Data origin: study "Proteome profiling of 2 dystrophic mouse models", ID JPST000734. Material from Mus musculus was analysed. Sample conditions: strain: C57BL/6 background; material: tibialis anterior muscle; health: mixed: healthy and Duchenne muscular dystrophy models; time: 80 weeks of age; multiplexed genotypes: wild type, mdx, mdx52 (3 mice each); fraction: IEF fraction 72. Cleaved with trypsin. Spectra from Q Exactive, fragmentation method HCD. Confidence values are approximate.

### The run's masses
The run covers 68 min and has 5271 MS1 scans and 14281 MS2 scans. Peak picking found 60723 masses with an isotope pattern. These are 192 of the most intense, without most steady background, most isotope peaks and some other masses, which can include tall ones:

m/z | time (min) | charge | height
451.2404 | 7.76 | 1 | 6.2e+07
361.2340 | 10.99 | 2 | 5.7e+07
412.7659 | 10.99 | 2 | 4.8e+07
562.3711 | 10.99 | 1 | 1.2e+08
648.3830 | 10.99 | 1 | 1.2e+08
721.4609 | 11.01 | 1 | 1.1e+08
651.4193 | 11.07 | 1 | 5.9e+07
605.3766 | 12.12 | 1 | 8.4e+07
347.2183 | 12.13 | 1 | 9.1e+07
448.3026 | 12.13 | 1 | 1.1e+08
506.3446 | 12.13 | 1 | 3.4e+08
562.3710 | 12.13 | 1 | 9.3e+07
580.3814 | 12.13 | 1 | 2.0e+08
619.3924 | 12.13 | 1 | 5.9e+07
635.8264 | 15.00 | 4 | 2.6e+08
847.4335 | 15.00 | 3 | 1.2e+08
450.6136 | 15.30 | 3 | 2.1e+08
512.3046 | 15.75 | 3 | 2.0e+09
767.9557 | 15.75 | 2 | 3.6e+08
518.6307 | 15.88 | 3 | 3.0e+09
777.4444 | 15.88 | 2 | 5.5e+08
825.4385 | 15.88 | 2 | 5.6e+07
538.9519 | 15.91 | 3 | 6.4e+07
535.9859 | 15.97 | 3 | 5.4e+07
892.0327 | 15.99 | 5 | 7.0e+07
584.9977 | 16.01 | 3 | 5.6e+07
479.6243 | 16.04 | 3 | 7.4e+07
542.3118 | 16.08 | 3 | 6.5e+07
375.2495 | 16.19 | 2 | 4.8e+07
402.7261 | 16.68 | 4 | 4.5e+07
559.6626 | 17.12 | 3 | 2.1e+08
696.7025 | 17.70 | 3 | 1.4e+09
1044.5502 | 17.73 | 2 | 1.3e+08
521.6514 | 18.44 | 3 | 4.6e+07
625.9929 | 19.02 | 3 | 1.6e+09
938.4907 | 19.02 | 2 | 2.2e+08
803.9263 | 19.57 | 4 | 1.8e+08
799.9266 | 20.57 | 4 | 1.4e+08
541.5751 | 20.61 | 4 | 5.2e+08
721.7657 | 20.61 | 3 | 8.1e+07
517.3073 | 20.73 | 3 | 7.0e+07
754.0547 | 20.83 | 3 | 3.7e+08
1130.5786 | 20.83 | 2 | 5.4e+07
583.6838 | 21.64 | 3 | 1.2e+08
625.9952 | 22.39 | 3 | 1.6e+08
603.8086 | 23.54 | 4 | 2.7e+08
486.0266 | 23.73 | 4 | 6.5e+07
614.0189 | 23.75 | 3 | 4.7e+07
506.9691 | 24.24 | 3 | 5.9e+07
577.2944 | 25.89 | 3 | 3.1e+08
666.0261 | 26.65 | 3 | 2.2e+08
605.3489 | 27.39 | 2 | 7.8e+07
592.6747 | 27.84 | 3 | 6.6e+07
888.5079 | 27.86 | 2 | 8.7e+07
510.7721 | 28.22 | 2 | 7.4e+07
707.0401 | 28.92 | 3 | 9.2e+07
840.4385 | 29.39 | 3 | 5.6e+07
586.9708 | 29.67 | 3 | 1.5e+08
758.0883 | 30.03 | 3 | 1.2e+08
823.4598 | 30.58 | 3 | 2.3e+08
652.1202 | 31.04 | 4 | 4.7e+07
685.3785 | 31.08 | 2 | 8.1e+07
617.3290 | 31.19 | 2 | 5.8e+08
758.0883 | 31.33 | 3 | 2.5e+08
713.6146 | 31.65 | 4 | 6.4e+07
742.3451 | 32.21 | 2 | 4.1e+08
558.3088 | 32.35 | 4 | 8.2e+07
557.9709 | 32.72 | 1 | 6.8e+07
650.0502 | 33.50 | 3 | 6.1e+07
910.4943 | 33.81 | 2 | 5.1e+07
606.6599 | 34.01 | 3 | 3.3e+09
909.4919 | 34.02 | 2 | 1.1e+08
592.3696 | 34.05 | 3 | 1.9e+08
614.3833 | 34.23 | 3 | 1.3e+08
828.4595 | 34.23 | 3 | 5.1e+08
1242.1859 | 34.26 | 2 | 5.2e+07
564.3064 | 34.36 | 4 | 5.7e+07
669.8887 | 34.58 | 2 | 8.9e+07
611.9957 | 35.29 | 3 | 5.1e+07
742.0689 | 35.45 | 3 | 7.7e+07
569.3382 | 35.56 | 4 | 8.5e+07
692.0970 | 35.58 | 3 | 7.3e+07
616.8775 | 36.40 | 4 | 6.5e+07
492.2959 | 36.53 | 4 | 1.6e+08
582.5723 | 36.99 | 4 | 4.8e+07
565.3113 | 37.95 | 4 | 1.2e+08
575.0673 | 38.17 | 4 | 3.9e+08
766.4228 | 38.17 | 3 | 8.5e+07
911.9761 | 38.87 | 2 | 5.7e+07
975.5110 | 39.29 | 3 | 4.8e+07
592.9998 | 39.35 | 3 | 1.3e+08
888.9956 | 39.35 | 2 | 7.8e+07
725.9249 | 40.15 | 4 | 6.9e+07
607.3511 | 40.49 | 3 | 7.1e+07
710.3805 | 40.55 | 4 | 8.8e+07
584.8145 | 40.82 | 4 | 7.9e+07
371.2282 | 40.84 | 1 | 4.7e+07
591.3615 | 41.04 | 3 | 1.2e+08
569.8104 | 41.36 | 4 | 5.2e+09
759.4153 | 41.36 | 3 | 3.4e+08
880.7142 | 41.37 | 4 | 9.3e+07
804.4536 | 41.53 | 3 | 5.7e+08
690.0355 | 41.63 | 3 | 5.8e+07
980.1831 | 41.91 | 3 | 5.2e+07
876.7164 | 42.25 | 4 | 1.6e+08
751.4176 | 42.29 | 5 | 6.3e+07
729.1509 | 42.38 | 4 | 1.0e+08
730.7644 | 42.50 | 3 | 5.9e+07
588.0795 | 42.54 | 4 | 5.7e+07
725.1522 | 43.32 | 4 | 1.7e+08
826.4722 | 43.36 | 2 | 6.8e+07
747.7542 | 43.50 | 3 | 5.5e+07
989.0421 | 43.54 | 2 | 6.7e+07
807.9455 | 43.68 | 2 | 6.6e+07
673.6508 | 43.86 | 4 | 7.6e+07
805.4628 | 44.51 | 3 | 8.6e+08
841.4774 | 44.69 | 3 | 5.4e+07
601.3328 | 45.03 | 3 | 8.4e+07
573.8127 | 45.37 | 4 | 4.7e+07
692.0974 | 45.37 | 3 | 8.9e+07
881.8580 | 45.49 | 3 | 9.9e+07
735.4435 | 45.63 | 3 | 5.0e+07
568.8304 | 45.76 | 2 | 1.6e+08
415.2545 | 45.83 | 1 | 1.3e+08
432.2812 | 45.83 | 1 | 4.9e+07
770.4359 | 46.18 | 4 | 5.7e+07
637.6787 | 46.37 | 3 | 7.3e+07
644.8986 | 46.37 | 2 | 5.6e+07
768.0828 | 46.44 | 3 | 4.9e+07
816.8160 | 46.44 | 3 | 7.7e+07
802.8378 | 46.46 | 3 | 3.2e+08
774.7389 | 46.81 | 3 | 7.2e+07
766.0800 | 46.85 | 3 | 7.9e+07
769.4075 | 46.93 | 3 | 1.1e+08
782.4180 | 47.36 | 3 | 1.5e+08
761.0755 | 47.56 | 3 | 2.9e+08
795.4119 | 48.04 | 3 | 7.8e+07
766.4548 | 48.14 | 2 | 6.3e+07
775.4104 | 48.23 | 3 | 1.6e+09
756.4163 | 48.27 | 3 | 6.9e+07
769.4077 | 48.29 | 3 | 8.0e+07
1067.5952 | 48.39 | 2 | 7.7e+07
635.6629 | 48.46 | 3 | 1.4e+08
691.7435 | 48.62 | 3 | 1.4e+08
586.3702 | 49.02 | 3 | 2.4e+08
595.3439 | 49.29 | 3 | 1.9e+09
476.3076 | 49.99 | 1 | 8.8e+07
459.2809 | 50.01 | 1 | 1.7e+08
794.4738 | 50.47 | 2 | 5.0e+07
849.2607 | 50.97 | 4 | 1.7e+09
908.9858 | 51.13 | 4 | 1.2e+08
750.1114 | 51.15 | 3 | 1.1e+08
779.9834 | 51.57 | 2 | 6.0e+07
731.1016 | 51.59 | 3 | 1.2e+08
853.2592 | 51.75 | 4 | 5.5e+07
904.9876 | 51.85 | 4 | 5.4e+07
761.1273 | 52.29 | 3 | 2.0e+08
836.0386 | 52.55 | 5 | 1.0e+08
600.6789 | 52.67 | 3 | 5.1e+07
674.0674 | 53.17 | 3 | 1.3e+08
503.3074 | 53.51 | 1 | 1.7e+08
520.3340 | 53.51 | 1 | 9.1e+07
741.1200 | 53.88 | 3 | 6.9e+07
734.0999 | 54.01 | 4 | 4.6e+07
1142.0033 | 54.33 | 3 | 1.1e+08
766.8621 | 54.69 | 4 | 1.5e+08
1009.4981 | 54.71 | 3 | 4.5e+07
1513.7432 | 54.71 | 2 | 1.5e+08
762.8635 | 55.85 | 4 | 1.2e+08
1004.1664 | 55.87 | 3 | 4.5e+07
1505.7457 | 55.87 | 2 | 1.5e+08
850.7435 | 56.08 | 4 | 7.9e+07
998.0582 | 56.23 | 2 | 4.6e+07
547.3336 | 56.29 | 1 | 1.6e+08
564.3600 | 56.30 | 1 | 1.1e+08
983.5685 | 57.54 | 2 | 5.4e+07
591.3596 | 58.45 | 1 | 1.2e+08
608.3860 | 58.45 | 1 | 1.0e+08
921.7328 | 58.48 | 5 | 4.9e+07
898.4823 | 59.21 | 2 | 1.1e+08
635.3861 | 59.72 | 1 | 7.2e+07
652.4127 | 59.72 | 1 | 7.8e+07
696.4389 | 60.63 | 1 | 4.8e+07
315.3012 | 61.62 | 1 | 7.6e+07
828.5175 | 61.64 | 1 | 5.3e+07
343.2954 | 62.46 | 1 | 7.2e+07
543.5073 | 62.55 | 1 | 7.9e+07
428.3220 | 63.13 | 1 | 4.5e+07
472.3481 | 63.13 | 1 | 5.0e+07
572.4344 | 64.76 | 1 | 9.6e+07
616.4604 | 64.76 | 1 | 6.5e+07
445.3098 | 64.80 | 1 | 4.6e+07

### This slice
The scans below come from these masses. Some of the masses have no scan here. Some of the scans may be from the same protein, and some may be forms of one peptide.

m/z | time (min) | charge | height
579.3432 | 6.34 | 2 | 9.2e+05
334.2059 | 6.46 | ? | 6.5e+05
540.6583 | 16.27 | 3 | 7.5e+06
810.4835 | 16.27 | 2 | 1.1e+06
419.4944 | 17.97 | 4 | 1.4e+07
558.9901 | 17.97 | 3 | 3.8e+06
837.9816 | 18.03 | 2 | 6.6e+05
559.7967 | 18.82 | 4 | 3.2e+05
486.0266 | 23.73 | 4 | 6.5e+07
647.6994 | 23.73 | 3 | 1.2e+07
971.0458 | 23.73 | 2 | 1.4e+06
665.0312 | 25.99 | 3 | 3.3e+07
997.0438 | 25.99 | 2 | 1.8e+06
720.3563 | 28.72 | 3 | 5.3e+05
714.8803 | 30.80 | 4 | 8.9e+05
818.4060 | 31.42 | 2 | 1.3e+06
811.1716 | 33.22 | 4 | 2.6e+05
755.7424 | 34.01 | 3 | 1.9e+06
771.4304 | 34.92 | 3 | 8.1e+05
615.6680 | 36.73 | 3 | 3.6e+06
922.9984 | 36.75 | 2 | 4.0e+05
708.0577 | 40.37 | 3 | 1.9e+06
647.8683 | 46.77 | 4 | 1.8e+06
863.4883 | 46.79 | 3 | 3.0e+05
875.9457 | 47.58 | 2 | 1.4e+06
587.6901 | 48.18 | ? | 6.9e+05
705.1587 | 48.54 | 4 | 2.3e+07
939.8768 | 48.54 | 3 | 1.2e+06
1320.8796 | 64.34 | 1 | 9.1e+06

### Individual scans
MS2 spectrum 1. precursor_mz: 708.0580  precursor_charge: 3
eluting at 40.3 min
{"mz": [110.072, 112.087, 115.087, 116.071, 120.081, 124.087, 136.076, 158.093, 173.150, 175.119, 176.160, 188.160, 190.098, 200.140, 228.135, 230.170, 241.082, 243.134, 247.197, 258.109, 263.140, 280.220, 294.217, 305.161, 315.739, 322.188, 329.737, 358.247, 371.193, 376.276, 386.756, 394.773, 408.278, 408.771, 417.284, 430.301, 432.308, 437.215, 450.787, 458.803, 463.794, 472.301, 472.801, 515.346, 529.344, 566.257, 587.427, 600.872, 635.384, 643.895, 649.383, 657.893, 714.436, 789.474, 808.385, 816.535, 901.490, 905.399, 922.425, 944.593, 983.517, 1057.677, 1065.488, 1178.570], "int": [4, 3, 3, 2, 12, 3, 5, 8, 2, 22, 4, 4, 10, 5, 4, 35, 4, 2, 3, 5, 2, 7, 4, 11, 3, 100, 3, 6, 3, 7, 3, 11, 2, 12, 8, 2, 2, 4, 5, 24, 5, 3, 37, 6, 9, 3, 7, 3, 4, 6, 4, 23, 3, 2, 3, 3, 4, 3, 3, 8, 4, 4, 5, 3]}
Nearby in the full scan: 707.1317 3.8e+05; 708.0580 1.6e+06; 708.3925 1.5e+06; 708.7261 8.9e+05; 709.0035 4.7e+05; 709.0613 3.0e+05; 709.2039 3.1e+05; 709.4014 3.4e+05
What each peak is: 175.119 y1 +R | 322.188 y2 +F | 437.215 y3 +D | 566.257 y4 +E | 808.385 y6 +IE | 922.425 y7 +N | 1065.488 y8 +E[+14.0157] | 1178.570 y9 +I | 587.427 b1 +[+229.1629]-K[+229.1629] | 294.217 b1++ | 329.737 b2++ +A | 358.247 b3++ +G | 816.535 b4 +T | 408.771 b4++ | 944.593 b5 +Q | 472.801 b5++ | 1057.677 b6 +I | 529.344 b6++ | 600.872 b7++ +E[+14.0157] | 657.893 b8++ +N | 714.436 b9++ +I | 158.093 y1-NH3 | 305.161 y2-NH3 | 905.399 y7-NH3 | 463.794 b5-H2O++ | 649.383 b8-NH3++ | 200.140 internal NI-CO | 228.135 internal NI | 243.134 internal IE | 258.109 internal E[+14.0157]N | 371.193 internal IE[+14.0157]N | 112.087 R-NH3 immonium | 120.081 F immonium | 230.170 whole tag
Best match: [+229.1629]-K[+229.1629]AGTQIE[+14.0157]NIEEDFR
Estimated probability: 0.90
Could also be: -

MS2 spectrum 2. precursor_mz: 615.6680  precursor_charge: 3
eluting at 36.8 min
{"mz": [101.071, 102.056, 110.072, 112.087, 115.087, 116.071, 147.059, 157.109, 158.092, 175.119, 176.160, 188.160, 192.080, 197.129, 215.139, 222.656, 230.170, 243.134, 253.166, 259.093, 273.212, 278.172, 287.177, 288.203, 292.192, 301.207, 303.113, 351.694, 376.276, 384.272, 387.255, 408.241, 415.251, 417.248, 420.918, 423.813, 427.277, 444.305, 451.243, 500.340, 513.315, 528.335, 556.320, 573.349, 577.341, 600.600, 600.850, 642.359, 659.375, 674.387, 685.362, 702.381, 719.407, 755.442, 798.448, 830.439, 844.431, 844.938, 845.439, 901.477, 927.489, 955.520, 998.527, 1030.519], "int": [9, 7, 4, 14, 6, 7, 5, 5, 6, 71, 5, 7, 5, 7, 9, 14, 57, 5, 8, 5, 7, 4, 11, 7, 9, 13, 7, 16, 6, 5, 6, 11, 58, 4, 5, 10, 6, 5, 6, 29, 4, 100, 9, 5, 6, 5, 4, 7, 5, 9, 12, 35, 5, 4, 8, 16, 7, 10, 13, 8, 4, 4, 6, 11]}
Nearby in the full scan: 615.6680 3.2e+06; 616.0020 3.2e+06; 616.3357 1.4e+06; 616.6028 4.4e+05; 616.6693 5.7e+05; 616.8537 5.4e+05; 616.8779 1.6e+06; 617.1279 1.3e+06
What each peak is: 175.119 y1 +R | 288.203 y2 +L | 444.305 y3 +R | 222.656 y3++ | 573.349 y4 +E | 287.177 y4++ | 408.241 y6++ +LE | 157.109 y1-H2O | 158.092 y1-NH3 | 427.277 y3-NH3 | 556.320 y4-NH3 | 278.172 y4-H2O++ | 685.362 y5-NH3 | 798.448 y6-NH3 | 102.056 E immonium | 110.072 H immonium | 112.087 R-NH3 immonium | 230.170 whole tag
Best match: [+229.1629]-HEAMITDLEERLR with an M+3 precursor
Estimated probability: 0.99
Could also be: -

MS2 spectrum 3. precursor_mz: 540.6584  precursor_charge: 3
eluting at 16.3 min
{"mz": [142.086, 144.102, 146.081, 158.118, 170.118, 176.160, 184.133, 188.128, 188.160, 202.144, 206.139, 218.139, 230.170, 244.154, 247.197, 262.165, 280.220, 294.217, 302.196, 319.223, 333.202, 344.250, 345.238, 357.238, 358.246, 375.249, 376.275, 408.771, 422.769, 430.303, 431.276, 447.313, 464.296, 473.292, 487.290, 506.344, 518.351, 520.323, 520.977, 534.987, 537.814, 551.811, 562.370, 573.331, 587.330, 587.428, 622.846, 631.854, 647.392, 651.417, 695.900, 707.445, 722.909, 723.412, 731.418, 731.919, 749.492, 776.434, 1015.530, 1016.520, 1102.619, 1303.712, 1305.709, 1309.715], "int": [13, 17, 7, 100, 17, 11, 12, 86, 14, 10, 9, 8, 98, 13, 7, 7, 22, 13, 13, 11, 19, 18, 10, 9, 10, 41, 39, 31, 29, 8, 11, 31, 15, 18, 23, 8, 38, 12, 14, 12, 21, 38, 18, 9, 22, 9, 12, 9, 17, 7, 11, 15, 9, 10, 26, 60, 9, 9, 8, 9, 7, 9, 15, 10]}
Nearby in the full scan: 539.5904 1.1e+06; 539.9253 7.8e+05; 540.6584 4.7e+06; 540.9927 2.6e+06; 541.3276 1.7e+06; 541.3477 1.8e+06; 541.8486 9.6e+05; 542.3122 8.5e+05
What each peak is: 376.275 y1 +K[+229.1629] | 447.313 y2 +A | 518.351 y3 +A | 647.392 y4 +E | 776.434 y5 +E | 587.428 b1 +[+229.1629]-K[+229.1629] | 294.217 b1++ | 358.246 b2++ +Q | 422.769 b3++ +E | 487.290 b4++ +E | 1102.619 b5 +E | 551.811 b5++ | 587.330 b6++ +A | 622.846 b7++ +A | 1015.530 y7-H2O | 534.987 parent-NH3+++ | 230.170 whole tag
Best match: [+229.1629]-K[+229.1629]QEEEAAK[+229.1629]
Estimated probability: 0.99
Could also be: -

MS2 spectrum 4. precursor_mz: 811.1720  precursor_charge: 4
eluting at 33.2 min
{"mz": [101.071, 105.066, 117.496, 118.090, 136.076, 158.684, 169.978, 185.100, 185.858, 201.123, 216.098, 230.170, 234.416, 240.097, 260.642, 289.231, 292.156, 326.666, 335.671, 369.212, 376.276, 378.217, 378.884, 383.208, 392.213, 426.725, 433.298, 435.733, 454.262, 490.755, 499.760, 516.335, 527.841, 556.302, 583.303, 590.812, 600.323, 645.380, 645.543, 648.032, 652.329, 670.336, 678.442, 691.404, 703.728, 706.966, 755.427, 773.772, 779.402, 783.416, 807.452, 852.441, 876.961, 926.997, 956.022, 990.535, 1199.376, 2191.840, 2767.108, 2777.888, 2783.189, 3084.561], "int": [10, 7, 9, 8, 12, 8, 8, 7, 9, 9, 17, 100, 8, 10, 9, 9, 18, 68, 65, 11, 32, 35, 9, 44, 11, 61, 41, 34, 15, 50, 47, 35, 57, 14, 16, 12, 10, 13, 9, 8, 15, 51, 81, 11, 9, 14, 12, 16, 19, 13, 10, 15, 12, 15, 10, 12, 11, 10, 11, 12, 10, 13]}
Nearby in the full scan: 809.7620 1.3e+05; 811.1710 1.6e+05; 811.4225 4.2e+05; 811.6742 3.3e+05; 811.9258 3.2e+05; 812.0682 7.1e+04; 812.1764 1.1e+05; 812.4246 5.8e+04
What each peak is: 376.276 y1 +K[+229.1629] | 433.298 y2 +G | 454.262 b2 +[+229.1629]-SH | 583.303 b3 +E | 292.156 b3++ | 670.336 b4 +S | 335.671 b4++ | 783.416 b5 +I | 392.213 b5++ | 435.733 b6++ +S | 499.760 b7++ +Q | 556.302 b8++ +L | 516.335 y3-CH4SO | 645.380 y4-CH4SO | 652.329 b4-H2O | 326.666 b4-H2O++ | 383.208 b5-H2O++ | 852.441 b6-H2O | 426.725 b6-H2O++ | 490.755 b7-H2O++ | 590.812 b9-H2O++ | 755.427 a5 | 201.123 internal SI | 216.098 internal SQ | 101.071 Q immonium | 136.076 Y immonium | 230.170 whole tag
Best match: [+229.1629]-SHESISQLSQVEQSK[+229.1629]DYQEM[+15.9949]GK[+229.1629]
Estimated probability: 0.90
Could also be: -

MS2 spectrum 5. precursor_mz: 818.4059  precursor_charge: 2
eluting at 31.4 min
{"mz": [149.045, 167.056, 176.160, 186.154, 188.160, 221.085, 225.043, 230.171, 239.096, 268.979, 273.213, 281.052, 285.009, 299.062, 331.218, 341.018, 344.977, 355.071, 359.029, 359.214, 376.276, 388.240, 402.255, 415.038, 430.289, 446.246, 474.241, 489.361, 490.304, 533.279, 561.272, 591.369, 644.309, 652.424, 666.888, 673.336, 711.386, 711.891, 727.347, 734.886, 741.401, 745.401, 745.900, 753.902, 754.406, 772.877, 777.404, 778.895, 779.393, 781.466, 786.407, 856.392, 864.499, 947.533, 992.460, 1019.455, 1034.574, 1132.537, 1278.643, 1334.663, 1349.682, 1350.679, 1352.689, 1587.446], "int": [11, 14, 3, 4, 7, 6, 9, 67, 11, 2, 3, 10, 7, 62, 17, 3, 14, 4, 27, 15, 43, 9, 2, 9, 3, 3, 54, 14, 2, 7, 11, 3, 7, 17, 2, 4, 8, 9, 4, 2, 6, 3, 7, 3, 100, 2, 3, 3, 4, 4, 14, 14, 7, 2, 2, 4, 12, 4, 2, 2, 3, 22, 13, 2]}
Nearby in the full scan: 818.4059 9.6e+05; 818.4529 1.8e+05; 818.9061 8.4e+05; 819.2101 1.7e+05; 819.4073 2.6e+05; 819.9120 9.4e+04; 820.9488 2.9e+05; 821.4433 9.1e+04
What each peak is: 376.276 y1 +K[+229.1629] | 489.361 y2 +L | 652.424 y3 +Y | 781.466 y4 +E | 359.214 b1 +[+229.1629]-E | 474.241 b2 +D | 561.272 b3 +S | 864.499 y5-CH4SO | 644.309 b4-CH4SO | 331.218 a1 | 446.246 a2 | 533.279 a3 | 786.407 parent-CH4SO++ | 230.171 whole tag
Best match: [+229.1629]-EDSM[+15.9949]M[+15.9949]EYLK[+229.1629]
Estimated probability: 0.99
Could also be: -

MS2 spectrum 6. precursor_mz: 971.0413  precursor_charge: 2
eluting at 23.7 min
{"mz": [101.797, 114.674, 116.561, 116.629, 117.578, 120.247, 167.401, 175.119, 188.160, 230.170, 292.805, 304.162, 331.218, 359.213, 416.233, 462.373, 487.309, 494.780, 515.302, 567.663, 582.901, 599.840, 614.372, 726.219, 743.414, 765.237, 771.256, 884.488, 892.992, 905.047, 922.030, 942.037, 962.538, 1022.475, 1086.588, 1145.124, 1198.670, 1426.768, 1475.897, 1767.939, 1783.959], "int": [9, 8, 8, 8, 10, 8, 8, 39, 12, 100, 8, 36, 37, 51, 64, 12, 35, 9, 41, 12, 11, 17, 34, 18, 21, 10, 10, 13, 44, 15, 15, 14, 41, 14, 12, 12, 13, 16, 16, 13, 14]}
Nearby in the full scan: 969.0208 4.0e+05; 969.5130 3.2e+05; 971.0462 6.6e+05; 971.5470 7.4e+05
What each peak is: 175.119 y1 +R | 304.162 y2 +E | 1198.670 y8 | 599.840 y8++ | 359.213 b1 +[+229.1629]-E | 416.233 b2 +G | 515.302 b3 +V | 614.372 b4 +V | 743.414 b5 +E | 331.218 a1 | 487.309 a3 | 962.538 parent-NH3++ | 230.170 whole tag
Best match: [+229.1629]-EGVVEITGK[+229.1629]HEER
Estimated probability: 0.90
Could also be: -

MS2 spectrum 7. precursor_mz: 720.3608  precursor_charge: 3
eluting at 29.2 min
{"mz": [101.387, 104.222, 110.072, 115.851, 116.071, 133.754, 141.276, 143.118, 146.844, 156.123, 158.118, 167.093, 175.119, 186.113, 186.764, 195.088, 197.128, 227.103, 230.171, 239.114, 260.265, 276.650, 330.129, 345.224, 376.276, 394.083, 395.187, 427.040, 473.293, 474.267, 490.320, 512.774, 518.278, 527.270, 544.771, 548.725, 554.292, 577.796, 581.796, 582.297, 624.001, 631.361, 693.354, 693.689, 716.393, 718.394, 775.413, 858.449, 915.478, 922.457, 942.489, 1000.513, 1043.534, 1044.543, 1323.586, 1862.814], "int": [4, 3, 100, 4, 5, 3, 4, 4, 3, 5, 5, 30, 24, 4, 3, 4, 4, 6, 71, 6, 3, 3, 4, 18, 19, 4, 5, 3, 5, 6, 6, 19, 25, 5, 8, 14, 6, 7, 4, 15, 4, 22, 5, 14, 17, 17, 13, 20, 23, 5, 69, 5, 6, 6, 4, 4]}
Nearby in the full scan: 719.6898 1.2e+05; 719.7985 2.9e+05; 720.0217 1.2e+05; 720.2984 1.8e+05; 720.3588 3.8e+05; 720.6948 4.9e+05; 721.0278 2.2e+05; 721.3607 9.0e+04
What each peak is: 175.119 y1 +R | 345.224 y3 +AV | 474.267 y4 +E | 716.393 y6 +LE | 942.489 y8 +PE | 1043.534 y9 +T | 518.278 b3 +[+229.1629]-NSS | 631.361 b4 +L | 718.394 b5 +S | 775.413 b6 +G | 922.457 b7 +M[+15.9949] | 581.796 y10-H2O++ | 858.449 b7-CH4SO | 915.478 b8-CH4SO | 167.093 internal GH-CO | 195.088 internal GH | 227.103 internal PE | 239.114 internal HT | 330.129 internal EEA | 110.072 H immonium | 230.171 whole tag | 1044.543 y9 13C
Best match: [+229.1629]-NSSLSGM[+15.9949]GHTPELEEAVR
Estimated probability: 0.99
Could also be: -

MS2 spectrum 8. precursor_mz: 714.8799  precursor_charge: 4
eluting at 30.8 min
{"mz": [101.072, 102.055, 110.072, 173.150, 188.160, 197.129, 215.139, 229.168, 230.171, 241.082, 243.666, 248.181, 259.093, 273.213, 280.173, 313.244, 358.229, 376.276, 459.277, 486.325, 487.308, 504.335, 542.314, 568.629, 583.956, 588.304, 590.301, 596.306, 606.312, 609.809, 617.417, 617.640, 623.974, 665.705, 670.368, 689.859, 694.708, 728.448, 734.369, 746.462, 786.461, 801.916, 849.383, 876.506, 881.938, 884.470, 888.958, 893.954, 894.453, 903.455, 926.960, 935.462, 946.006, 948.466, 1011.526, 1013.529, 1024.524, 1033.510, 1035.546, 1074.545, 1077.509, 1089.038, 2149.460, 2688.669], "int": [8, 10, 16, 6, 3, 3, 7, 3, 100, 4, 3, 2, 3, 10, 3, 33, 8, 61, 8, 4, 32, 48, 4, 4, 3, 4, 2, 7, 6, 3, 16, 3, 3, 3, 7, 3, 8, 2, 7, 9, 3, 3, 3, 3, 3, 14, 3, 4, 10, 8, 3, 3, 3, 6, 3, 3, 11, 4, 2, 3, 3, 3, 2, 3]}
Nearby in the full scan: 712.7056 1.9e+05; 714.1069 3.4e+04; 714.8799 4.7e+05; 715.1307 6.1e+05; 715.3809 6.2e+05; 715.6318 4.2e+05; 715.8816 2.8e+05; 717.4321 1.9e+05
What each peak is: 376.276 y1 +K[+229.1629] | 504.335 y2 +Q | 617.417 y3 +L | 746.462 y4 +Q[+0.9840] | 358.229 b1 +[+229.1629]-Q | 459.277 b2 +T | 606.312 b3 +M[+15.9949] | 734.369 b4 +Q | 948.466 b6 +VD | 1077.509 b7 +E | 486.325 y2-H2O | 487.308 y2-NH3 | 728.448 y4-H2O | 542.314 b3-CH4SO | 588.304 b3-H2O | 670.368 b4-CH4SO | 884.470 b6-CH4SO | 101.072 Q immonium | 102.055 E immonium | 110.072 H immonium | 230.171 whole tag
Best match: [+229.1629]-QTM[+15.9949]QVDEHARPQTTLEQ[+0.9840]LQK[+229.1629]
Estimated probability: 0.90
Could also be: [+229.1629]-QTM[+15.9949]QVDEHARPQ[+0.9840]TTLEQLQK[+229.1629] (confidence 0.10)

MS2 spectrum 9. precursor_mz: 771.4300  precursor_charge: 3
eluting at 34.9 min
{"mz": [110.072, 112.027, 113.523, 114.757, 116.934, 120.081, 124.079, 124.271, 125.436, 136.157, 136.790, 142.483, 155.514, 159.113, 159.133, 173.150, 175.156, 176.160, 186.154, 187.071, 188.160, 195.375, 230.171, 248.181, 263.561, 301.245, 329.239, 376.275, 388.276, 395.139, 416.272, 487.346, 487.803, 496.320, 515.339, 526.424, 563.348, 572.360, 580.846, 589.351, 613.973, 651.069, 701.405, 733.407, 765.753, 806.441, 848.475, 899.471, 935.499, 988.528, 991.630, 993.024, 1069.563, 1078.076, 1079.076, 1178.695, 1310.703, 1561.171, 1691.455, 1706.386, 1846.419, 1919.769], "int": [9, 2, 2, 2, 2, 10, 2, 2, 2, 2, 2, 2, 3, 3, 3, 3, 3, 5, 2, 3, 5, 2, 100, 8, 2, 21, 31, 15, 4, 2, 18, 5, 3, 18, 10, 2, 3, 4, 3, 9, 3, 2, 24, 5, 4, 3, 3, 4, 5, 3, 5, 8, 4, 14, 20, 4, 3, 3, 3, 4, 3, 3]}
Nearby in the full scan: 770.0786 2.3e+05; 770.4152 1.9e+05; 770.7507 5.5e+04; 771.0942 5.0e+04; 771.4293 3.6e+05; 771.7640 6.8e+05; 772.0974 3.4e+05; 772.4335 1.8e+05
What each peak is: 376.275 y1 +K[+229.1629] | 991.630 y5 | 496.320 y5++ | 589.351 y7++ +GE | 806.441 y11++ | 899.471 y13++ +GE | 329.239 b1 +[+229.1629]-V | 416.272 b2 +S | 515.339 b3 +V | 572.360 b4 +G | 701.405 b5 +E | 848.475 b6 +F | 935.499 b7 +S | 487.803 y5-NH3++ | 988.528 b8-H2O | 301.245 a1 | 388.276 a2 | 487.346 a3 | 765.753 parent-NH3+++ | 187.071 internal GE | 120.081 F immonium | 230.171 whole tag
Best match: [+229.1629]-VSVGEFSAEGEGNSK[+229.1629]K[+229.1629]
Estimated probability: 0.99
Could also be: -

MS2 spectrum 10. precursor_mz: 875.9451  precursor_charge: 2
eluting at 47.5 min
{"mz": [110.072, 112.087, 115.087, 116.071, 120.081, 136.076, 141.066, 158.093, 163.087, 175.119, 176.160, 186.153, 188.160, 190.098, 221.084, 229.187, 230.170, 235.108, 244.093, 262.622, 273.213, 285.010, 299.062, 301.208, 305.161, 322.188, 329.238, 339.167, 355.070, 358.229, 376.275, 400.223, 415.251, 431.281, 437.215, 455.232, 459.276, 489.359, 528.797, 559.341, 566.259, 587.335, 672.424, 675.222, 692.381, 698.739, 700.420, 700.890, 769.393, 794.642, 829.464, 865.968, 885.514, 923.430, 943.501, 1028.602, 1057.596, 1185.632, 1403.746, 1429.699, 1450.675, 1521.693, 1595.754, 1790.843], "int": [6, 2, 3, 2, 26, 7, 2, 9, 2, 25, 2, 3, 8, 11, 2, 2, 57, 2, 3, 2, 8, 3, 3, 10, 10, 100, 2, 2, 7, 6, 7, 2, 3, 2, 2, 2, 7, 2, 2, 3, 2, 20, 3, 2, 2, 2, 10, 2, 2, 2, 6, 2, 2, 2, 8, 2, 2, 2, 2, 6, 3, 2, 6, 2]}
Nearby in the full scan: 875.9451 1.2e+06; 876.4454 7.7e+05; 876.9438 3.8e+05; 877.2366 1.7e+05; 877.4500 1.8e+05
Compared with scan 1, the neutral mass is about 371.28 Da lighter. The peaks in common include scan 1's y1, y2, y3 and y4.
What each peak is: 175.119 y1 +R | 322.188 y2 +F | 437.215 y3 +D | 566.259 y4 +E | 1450.675 y12 | 301.208 b1 +[+229.1629]-A | 358.229 b2 +G | 459.276 b3 +T | 587.335 b4 +Q | 700.420 b5 +I | 829.464 b6 +E | 943.501 b7 +N | 1185.632 b9 +IE | 1429.699 b11 +ED | 158.093 y1-NH3 | 305.161 y2-NH3 | 273.213 a1 | 431.281 a3 | 559.341 a4 | 672.424 a5 | 244.093 internal EN | 112.087 R-NH3 immonium | 120.081 F immonium | 230.170 whole tag
Best match: [+229.1629]-AGTQIENIEEDFR
Estimated probability: 0.99
Could also be: -

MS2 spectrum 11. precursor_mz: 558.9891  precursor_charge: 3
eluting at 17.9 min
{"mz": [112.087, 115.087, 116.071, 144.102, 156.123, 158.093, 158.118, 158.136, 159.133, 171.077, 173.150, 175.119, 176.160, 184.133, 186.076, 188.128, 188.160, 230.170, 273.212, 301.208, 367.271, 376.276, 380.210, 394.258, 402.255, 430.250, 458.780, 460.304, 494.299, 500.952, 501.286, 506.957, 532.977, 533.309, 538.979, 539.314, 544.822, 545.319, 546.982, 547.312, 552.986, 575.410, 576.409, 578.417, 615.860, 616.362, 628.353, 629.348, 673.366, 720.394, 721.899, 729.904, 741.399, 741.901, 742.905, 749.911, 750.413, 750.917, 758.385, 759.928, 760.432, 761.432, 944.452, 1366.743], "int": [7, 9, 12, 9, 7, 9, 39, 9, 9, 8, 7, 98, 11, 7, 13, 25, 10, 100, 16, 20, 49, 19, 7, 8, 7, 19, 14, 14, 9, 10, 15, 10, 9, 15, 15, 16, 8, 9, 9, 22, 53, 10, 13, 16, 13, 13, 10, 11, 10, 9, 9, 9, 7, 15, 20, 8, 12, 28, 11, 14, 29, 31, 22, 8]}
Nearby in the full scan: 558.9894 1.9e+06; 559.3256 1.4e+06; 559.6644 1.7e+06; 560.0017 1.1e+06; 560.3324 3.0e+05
What each peak is: 175.119 y1 +R | 380.210 y6++ | 301.208 b1 +[+229.1629]-A | 394.258 b3++ +K[+229.1629]E | 458.780 b4++ +E | 494.299 b5++ +A | 158.093 y1-NH3 | 741.399 y6-H2O | 628.353 b7-NH3++ | 273.212 a1 | 552.986 parent-H2O+++ | 112.087 R-NH3 immonium | 230.170 whole tag
Best match: [+229.1629]-AK[+229.1629]EEAERLDR
Estimated probability: 0.95
Could also be: -

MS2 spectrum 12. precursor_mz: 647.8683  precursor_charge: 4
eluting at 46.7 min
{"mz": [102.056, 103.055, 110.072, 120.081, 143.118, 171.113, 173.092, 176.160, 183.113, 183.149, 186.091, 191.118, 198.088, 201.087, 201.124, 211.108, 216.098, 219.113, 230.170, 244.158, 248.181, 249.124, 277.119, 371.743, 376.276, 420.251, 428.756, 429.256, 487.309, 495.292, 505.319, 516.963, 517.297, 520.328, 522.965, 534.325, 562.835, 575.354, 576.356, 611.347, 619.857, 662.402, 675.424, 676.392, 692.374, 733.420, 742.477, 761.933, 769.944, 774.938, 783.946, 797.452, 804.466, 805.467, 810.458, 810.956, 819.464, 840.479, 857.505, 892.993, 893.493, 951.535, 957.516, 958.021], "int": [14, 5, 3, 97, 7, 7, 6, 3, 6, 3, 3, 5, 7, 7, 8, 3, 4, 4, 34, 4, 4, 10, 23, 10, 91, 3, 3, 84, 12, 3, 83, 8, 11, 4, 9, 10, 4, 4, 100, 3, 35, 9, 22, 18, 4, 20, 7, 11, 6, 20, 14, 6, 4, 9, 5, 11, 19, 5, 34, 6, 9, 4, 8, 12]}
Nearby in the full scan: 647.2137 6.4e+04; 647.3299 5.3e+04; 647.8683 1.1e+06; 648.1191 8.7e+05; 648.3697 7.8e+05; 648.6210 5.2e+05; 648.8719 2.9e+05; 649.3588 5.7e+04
What each peak is: 376.276 y1 +K[+229.1629] | 505.319 y2 +E | 576.356 y3 +A | 675.424 y4 +V | 804.466 y5 +E | 951.535 y6 +F | 742.477 b4 | 371.743 b4++ | 857.505 b5 +D | 429.256 b5++ | 534.325 b7++ +PI | 562.835 b8++ +G | 619.857 b9++ +N | 733.420 b11++ +LN | 783.946 b12++ +T | 522.965 b12+++ | 819.464 b13++ +A | 892.993 b14++ +F | 957.516 b15++ +E | 487.309 y2-H2O | 244.158 y2-H2O++ | 840.479 b5-NH3 | 420.251 b5-H2O++ | 611.347 b9-NH3++ | 774.938 b12-H2O++ | 810.458 b13-H2O++ | 810.956 b13-NH3++ | 143.118 internal IG-CO | 171.113 internal IG | 173.092 internal TA | 191.118 internal AF-CO | 198.088 internal NT-H2O | 201.087 internal AE | 216.098 internal NT | 219.113 internal AF | 249.124 internal FE-CO | 277.119 internal FE | 495.292 internal PIGNL | 102.056 E immonium | 120.081 F immonium | 230.170 whole tag | 893.493 b14++ 13C | 958.021 b15++ 13C
Best match: LRK[+229.1629]DDPIGNLNTAFEVAEK[+229.1629]
Estimated probability: 0.99
Could also be: -

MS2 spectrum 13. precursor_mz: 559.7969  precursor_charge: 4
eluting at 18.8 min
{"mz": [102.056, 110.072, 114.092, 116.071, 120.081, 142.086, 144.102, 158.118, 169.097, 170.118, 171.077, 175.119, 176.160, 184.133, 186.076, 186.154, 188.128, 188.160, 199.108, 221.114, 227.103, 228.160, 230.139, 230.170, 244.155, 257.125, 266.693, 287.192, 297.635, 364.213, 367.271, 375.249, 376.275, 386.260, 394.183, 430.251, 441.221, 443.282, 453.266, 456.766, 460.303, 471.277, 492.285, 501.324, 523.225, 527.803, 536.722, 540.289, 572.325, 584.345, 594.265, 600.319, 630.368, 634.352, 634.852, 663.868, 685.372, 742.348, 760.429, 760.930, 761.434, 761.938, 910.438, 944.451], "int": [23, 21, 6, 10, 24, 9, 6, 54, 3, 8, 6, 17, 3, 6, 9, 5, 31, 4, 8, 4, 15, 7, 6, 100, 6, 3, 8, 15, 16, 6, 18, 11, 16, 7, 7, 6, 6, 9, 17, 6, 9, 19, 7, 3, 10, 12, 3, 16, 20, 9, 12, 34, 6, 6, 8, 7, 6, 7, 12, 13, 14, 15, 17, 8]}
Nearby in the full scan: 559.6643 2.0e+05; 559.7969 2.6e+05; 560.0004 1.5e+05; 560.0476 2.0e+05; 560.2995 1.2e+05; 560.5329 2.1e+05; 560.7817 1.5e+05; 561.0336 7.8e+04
What each peak is: 175.119 y1 +R | 441.221 y3 +HE | 221.114 y3++ | 540.289 y4 +V | 742.348 y6 +SD | 910.438 y8 +PA | 634.352 y9++ +K[+229.1629] | 287.192 b1 +[+229.1629]-G | 471.277 b3 +PS | 600.319 b4 +E | 663.868 b8++ | 453.266 b3-H2O | 443.282 a3 | 572.325 a4 | 630.368 internal EE[+14.0157]K[+229.1629] | 102.056 E immonium | 110.072 H immonium | 230.170 whole tag | 634.852 y9++ 13C
Best match: [+229.1629]-GPSEPEE[+14.0157]K[+229.1629]PASDVHER
Estimated probability: 0.45
Could also be: [+229.1629]-GPSEPE[+14.0157]EK[+229.1629]PASDVHER (confidence 0.45)

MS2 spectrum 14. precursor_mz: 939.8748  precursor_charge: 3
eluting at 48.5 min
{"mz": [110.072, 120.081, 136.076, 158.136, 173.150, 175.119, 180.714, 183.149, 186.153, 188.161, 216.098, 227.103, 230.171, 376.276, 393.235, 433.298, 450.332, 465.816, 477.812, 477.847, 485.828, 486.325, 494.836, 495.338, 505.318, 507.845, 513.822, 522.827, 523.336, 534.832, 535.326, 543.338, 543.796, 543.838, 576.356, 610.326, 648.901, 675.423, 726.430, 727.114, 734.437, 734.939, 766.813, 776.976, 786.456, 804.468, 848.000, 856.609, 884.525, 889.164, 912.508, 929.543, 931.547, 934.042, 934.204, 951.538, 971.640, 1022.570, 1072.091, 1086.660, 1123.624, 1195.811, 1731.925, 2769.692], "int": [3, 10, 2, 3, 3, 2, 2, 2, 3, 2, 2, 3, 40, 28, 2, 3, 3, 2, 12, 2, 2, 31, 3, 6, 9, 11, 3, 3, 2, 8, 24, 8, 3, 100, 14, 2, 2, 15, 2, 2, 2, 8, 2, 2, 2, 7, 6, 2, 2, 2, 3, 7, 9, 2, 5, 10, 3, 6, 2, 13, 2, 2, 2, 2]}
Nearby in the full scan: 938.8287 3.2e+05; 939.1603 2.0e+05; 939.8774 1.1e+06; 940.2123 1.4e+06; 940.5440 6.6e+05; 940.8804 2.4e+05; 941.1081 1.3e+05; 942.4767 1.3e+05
Compared with scan 12, the neutral mass is about 229.16 Da heavier. Recurring here: that scan's y1, y2, y3, y4, y5 and y6. Moved by the same mass, divided by the ion's charge: that scan's b4 to 971.640, b4++ to 486.325, b5 to 1086.660, b5++ to 543.838, b7++ to 648.901.
What each peak is: 376.276 y1 +K[+229.1629] | 505.318 y2 +E | 576.356 y3 +A | 675.423 y4 +V | 804.468 y5 +E | 951.538 y6 +F | 1022.570 y7 +A | 1123.624 y8 +T | 1731.925 y14 | 856.609 b3 +[+229.1629]-LRK[+229.1629] | 971.640 b4 +D | 486.325 b4++ | 1086.660 b5 +D | 543.838 b5++ | 648.901 b7++ +PI | 734.437 b9++ +GN | 848.000 b11++ +LN | 934.042 b13++ +TA | 1072.091 b15++ +FE | 786.456 y5-H2O | 610.326 y9-H2O++ | 477.812 b4-NH3++ | 534.832 b5-H2O++ | 535.326 b5-NH3++ | 934.204 parent-NH3+++ | 216.098 internal NT | 120.081 F immonium | 230.171 whole tag
Best match: [+229.1629]-LRK[+229.1629]DDPIGNLNTAFEVAEK[+229.1629]
Estimated probability: 0.99
Could also be: -

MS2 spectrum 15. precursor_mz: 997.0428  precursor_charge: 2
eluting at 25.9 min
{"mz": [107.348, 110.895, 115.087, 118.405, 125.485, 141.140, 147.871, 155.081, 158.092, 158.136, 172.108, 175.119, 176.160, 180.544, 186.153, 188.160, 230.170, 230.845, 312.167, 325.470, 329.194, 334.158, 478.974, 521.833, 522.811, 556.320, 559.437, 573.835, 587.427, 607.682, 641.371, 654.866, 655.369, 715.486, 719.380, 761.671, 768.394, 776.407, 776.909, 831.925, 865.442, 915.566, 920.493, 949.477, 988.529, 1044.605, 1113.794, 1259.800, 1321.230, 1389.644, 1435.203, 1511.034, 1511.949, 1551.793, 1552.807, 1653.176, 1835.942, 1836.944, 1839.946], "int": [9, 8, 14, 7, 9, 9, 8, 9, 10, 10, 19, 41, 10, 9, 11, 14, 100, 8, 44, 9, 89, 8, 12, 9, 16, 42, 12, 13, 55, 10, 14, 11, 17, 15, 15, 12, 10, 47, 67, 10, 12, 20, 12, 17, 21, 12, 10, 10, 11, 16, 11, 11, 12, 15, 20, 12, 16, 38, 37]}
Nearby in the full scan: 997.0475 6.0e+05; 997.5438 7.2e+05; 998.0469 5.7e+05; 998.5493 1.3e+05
What each peak is: 175.119 y1 +R | 329.194 y3 +PG | 556.320 y5 +NI | 949.477 y8 +TYE | 587.427 b1 +[+229.1629]-K[+229.1629] | 715.486 b2 +Q | 915.566 b4 +AE | 1044.605 b5 +E | 654.866 b7++ +TY | 719.380 b8++ +E | 1551.793 b9 +N | 776.407 b9++ | 158.092 y1-NH3 | 312.167 y3-NH3 | 1389.644 y12-NH3 | 559.437 a1 | 988.529 parent-NH3++ | 155.081 internal PG | 230.170 whole tag | 655.369 b7++ 13C | 776.909 b9++ 13C | 1552.807 b9 13C
Best match: [+229.1629]-K[+229.1629]QAEETYENIPGR
Estimated probability: 0.99
Could also be: -

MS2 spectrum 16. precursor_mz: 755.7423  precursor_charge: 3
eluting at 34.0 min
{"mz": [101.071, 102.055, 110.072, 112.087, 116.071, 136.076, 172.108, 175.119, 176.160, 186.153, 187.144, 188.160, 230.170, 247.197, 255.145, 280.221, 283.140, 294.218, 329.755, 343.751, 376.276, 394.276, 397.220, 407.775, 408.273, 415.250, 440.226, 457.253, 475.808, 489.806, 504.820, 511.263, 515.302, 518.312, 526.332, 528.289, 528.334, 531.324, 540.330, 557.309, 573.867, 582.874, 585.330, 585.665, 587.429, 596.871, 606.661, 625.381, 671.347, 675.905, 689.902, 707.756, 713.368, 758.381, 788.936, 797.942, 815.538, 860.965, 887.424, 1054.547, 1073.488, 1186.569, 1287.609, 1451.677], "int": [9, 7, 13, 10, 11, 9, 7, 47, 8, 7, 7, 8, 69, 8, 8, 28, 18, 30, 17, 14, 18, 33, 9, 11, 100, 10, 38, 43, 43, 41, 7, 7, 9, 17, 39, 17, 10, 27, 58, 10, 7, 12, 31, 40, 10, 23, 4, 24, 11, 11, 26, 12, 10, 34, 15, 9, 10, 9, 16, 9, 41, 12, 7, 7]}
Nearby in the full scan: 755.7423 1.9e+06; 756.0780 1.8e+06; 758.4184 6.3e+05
What each peak is: 175.119 y1 +R | 457.253 y4 +PGQ | 528.289 y5 +A | 671.347 y6 +E[+14.0157] | 758.381 y7 +S | 887.424 y8 +E | 1073.488 y10 +GE | 1186.569 y11 +L | 1287.609 y12 +T | 587.429 b1 +[+229.1629]-K[+229.1629] | 294.218 b1++ | 343.751 b2++ +V | 815.538 b3 +E | 408.273 b3++ | 489.806 b4++ +Y | 540.330 b5++ +T | 596.871 b6++ +L | 625.381 b7++ +G | 689.902 b8++ +E | 797.942 b10++ +ES | 440.226 y4-NH3 | 511.263 y5-NH3 | 531.324 b5-H2O++ | 788.936 b10-H2O++ | 860.965 b11-NH3++ | 283.140 internal PGQ | 101.071 Q immonium | 102.055 E immonium | 112.087 R-NH3 immonium | 136.076 Y immonium | 230.170 whole tag
Best match: [+229.1629]-K[+229.1629]VEYTLGEESE[+14.0157]APGQR
Estimated probability: 0.90
Could also be: -

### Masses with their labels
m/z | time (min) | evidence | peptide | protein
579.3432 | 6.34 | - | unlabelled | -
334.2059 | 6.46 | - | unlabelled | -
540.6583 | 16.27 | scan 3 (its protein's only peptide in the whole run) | [+229.1629]-K[+229.1629]QEEEAAK[+229.1629] | Gigyf2 (rests on one peptide)
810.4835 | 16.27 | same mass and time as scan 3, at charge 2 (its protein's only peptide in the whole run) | [+229.1629]-K[+229.1629]QEEEAAK[+229.1629] | Gigyf2 (rests on one peptide)
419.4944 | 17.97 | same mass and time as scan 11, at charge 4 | [+229.1629]-AK[+229.1629]EEAERLDR | Rdx
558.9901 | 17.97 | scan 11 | [+229.1629]-AK[+229.1629]EEAERLDR | Rdx
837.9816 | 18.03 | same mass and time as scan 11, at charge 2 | [+229.1629]-AK[+229.1629]EEAERLDR | Rdx
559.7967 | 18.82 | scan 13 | [+229.1629]-GPSEPEE[+14.0157]K[+229.1629]PASDVHER (site uncertain) | Obscn
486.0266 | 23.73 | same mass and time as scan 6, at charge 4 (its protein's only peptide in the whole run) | [+229.1629]-EGVVEITGK[+229.1629]HEER | Hspb1 (rests on one peptide)
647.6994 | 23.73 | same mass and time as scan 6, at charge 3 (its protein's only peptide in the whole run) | [+229.1629]-EGVVEITGK[+229.1629]HEER | Hspb1 (rests on one peptide)
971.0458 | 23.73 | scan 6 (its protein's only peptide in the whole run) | [+229.1629]-EGVVEITGK[+229.1629]HEER | Hspb1 (rests on one peptide)
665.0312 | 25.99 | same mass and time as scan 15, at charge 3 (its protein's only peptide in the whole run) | [+229.1629]-K[+229.1629]QAEETYENIPGR | Ipo5 (rests on one peptide)
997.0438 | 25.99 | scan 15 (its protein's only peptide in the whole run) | [+229.1629]-K[+229.1629]QAEETYENIPGR | Ipo5 (rests on one peptide)
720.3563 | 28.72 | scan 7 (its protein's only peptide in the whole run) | [+229.1629]-NSSLSGM[+15.9949]GHTPELEEAVR | Garre1 (rests on one peptide)
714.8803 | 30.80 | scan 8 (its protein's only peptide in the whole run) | [+229.1629]-QTM[+15.9949]QVDEHARPQTTLEQ[+0.9840]LQK[+229.1629] (site uncertain) | Acaa2 (rests on one peptide)
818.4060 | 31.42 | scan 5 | [+229.1629]-EDSM[+15.9949]M[+15.9949]EYLK[+229.1629] | Rdx
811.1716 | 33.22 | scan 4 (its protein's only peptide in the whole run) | [+229.1629]-SHESISQLSQVEQSK[+229.1629]DYQEM[+15.9949]GK[+229.1629] | Slc4a1ap (rests on one peptide)
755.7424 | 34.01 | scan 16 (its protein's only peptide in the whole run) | [+229.1629]-K[+229.1629]VEYTLGEESE[+14.0157]APGQR | Eif4g1 (rests on one peptide)
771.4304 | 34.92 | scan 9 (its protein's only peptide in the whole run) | [+229.1629]-VSVGEFSAEGEGNSK[+229.1629]K[+229.1629] | Stau2 (rests on one peptide)
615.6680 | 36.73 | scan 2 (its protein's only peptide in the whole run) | [+229.1629]-HEAMITDLEERLR with an M+3 precursor | Myh9 (rests on one peptide)
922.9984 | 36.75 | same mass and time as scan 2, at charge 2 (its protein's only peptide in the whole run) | [+229.1629]-HEAMITDLEERLR with an M+3 precursor | Myh9 (rests on one peptide)
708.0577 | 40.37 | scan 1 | [+229.1629]-K[+229.1629]AGTQIE[+14.0157]NIEEDFR | Actn3 (or a close relative)
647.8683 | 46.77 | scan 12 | LRK[+229.1629]DDPIGNLNTAFEVAEK[+229.1629] | Actn3
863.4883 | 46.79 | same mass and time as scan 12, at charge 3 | LRK[+229.1629]DDPIGNLNTAFEVAEK[+229.1629] | Actn3
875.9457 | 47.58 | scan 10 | [+229.1629]-AGTQIENIEEDFR | Actn3 (or a close relative)
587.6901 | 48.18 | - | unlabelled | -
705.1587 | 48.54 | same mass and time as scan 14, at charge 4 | [+229.1629]-LRK[+229.1629]DDPIGNLNTAFEVAEK[+229.1629] | Actn3
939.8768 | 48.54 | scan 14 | [+229.1629]-LRK[+229.1629]DDPIGNLNTAFEVAEK[+229.1629] | Actn3
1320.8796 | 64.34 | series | probably a PEG-type polymer or detergent, in a series 44.026 Da apart in neutral mass | -

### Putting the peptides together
- Scans 1, 10, 12 and 14: 3 peptides of Alpha-actinin-3 (Actn3, O88990). These scans cover residues 60-73 and 209-227 of its 900 residues. 2 of the peptides could also come from a close relative.
- Scans 5 and 11: 2 peptides of Radixin (Rdx, P26043). These scans cover residues 185-193 and 382-391 of its 583 residues.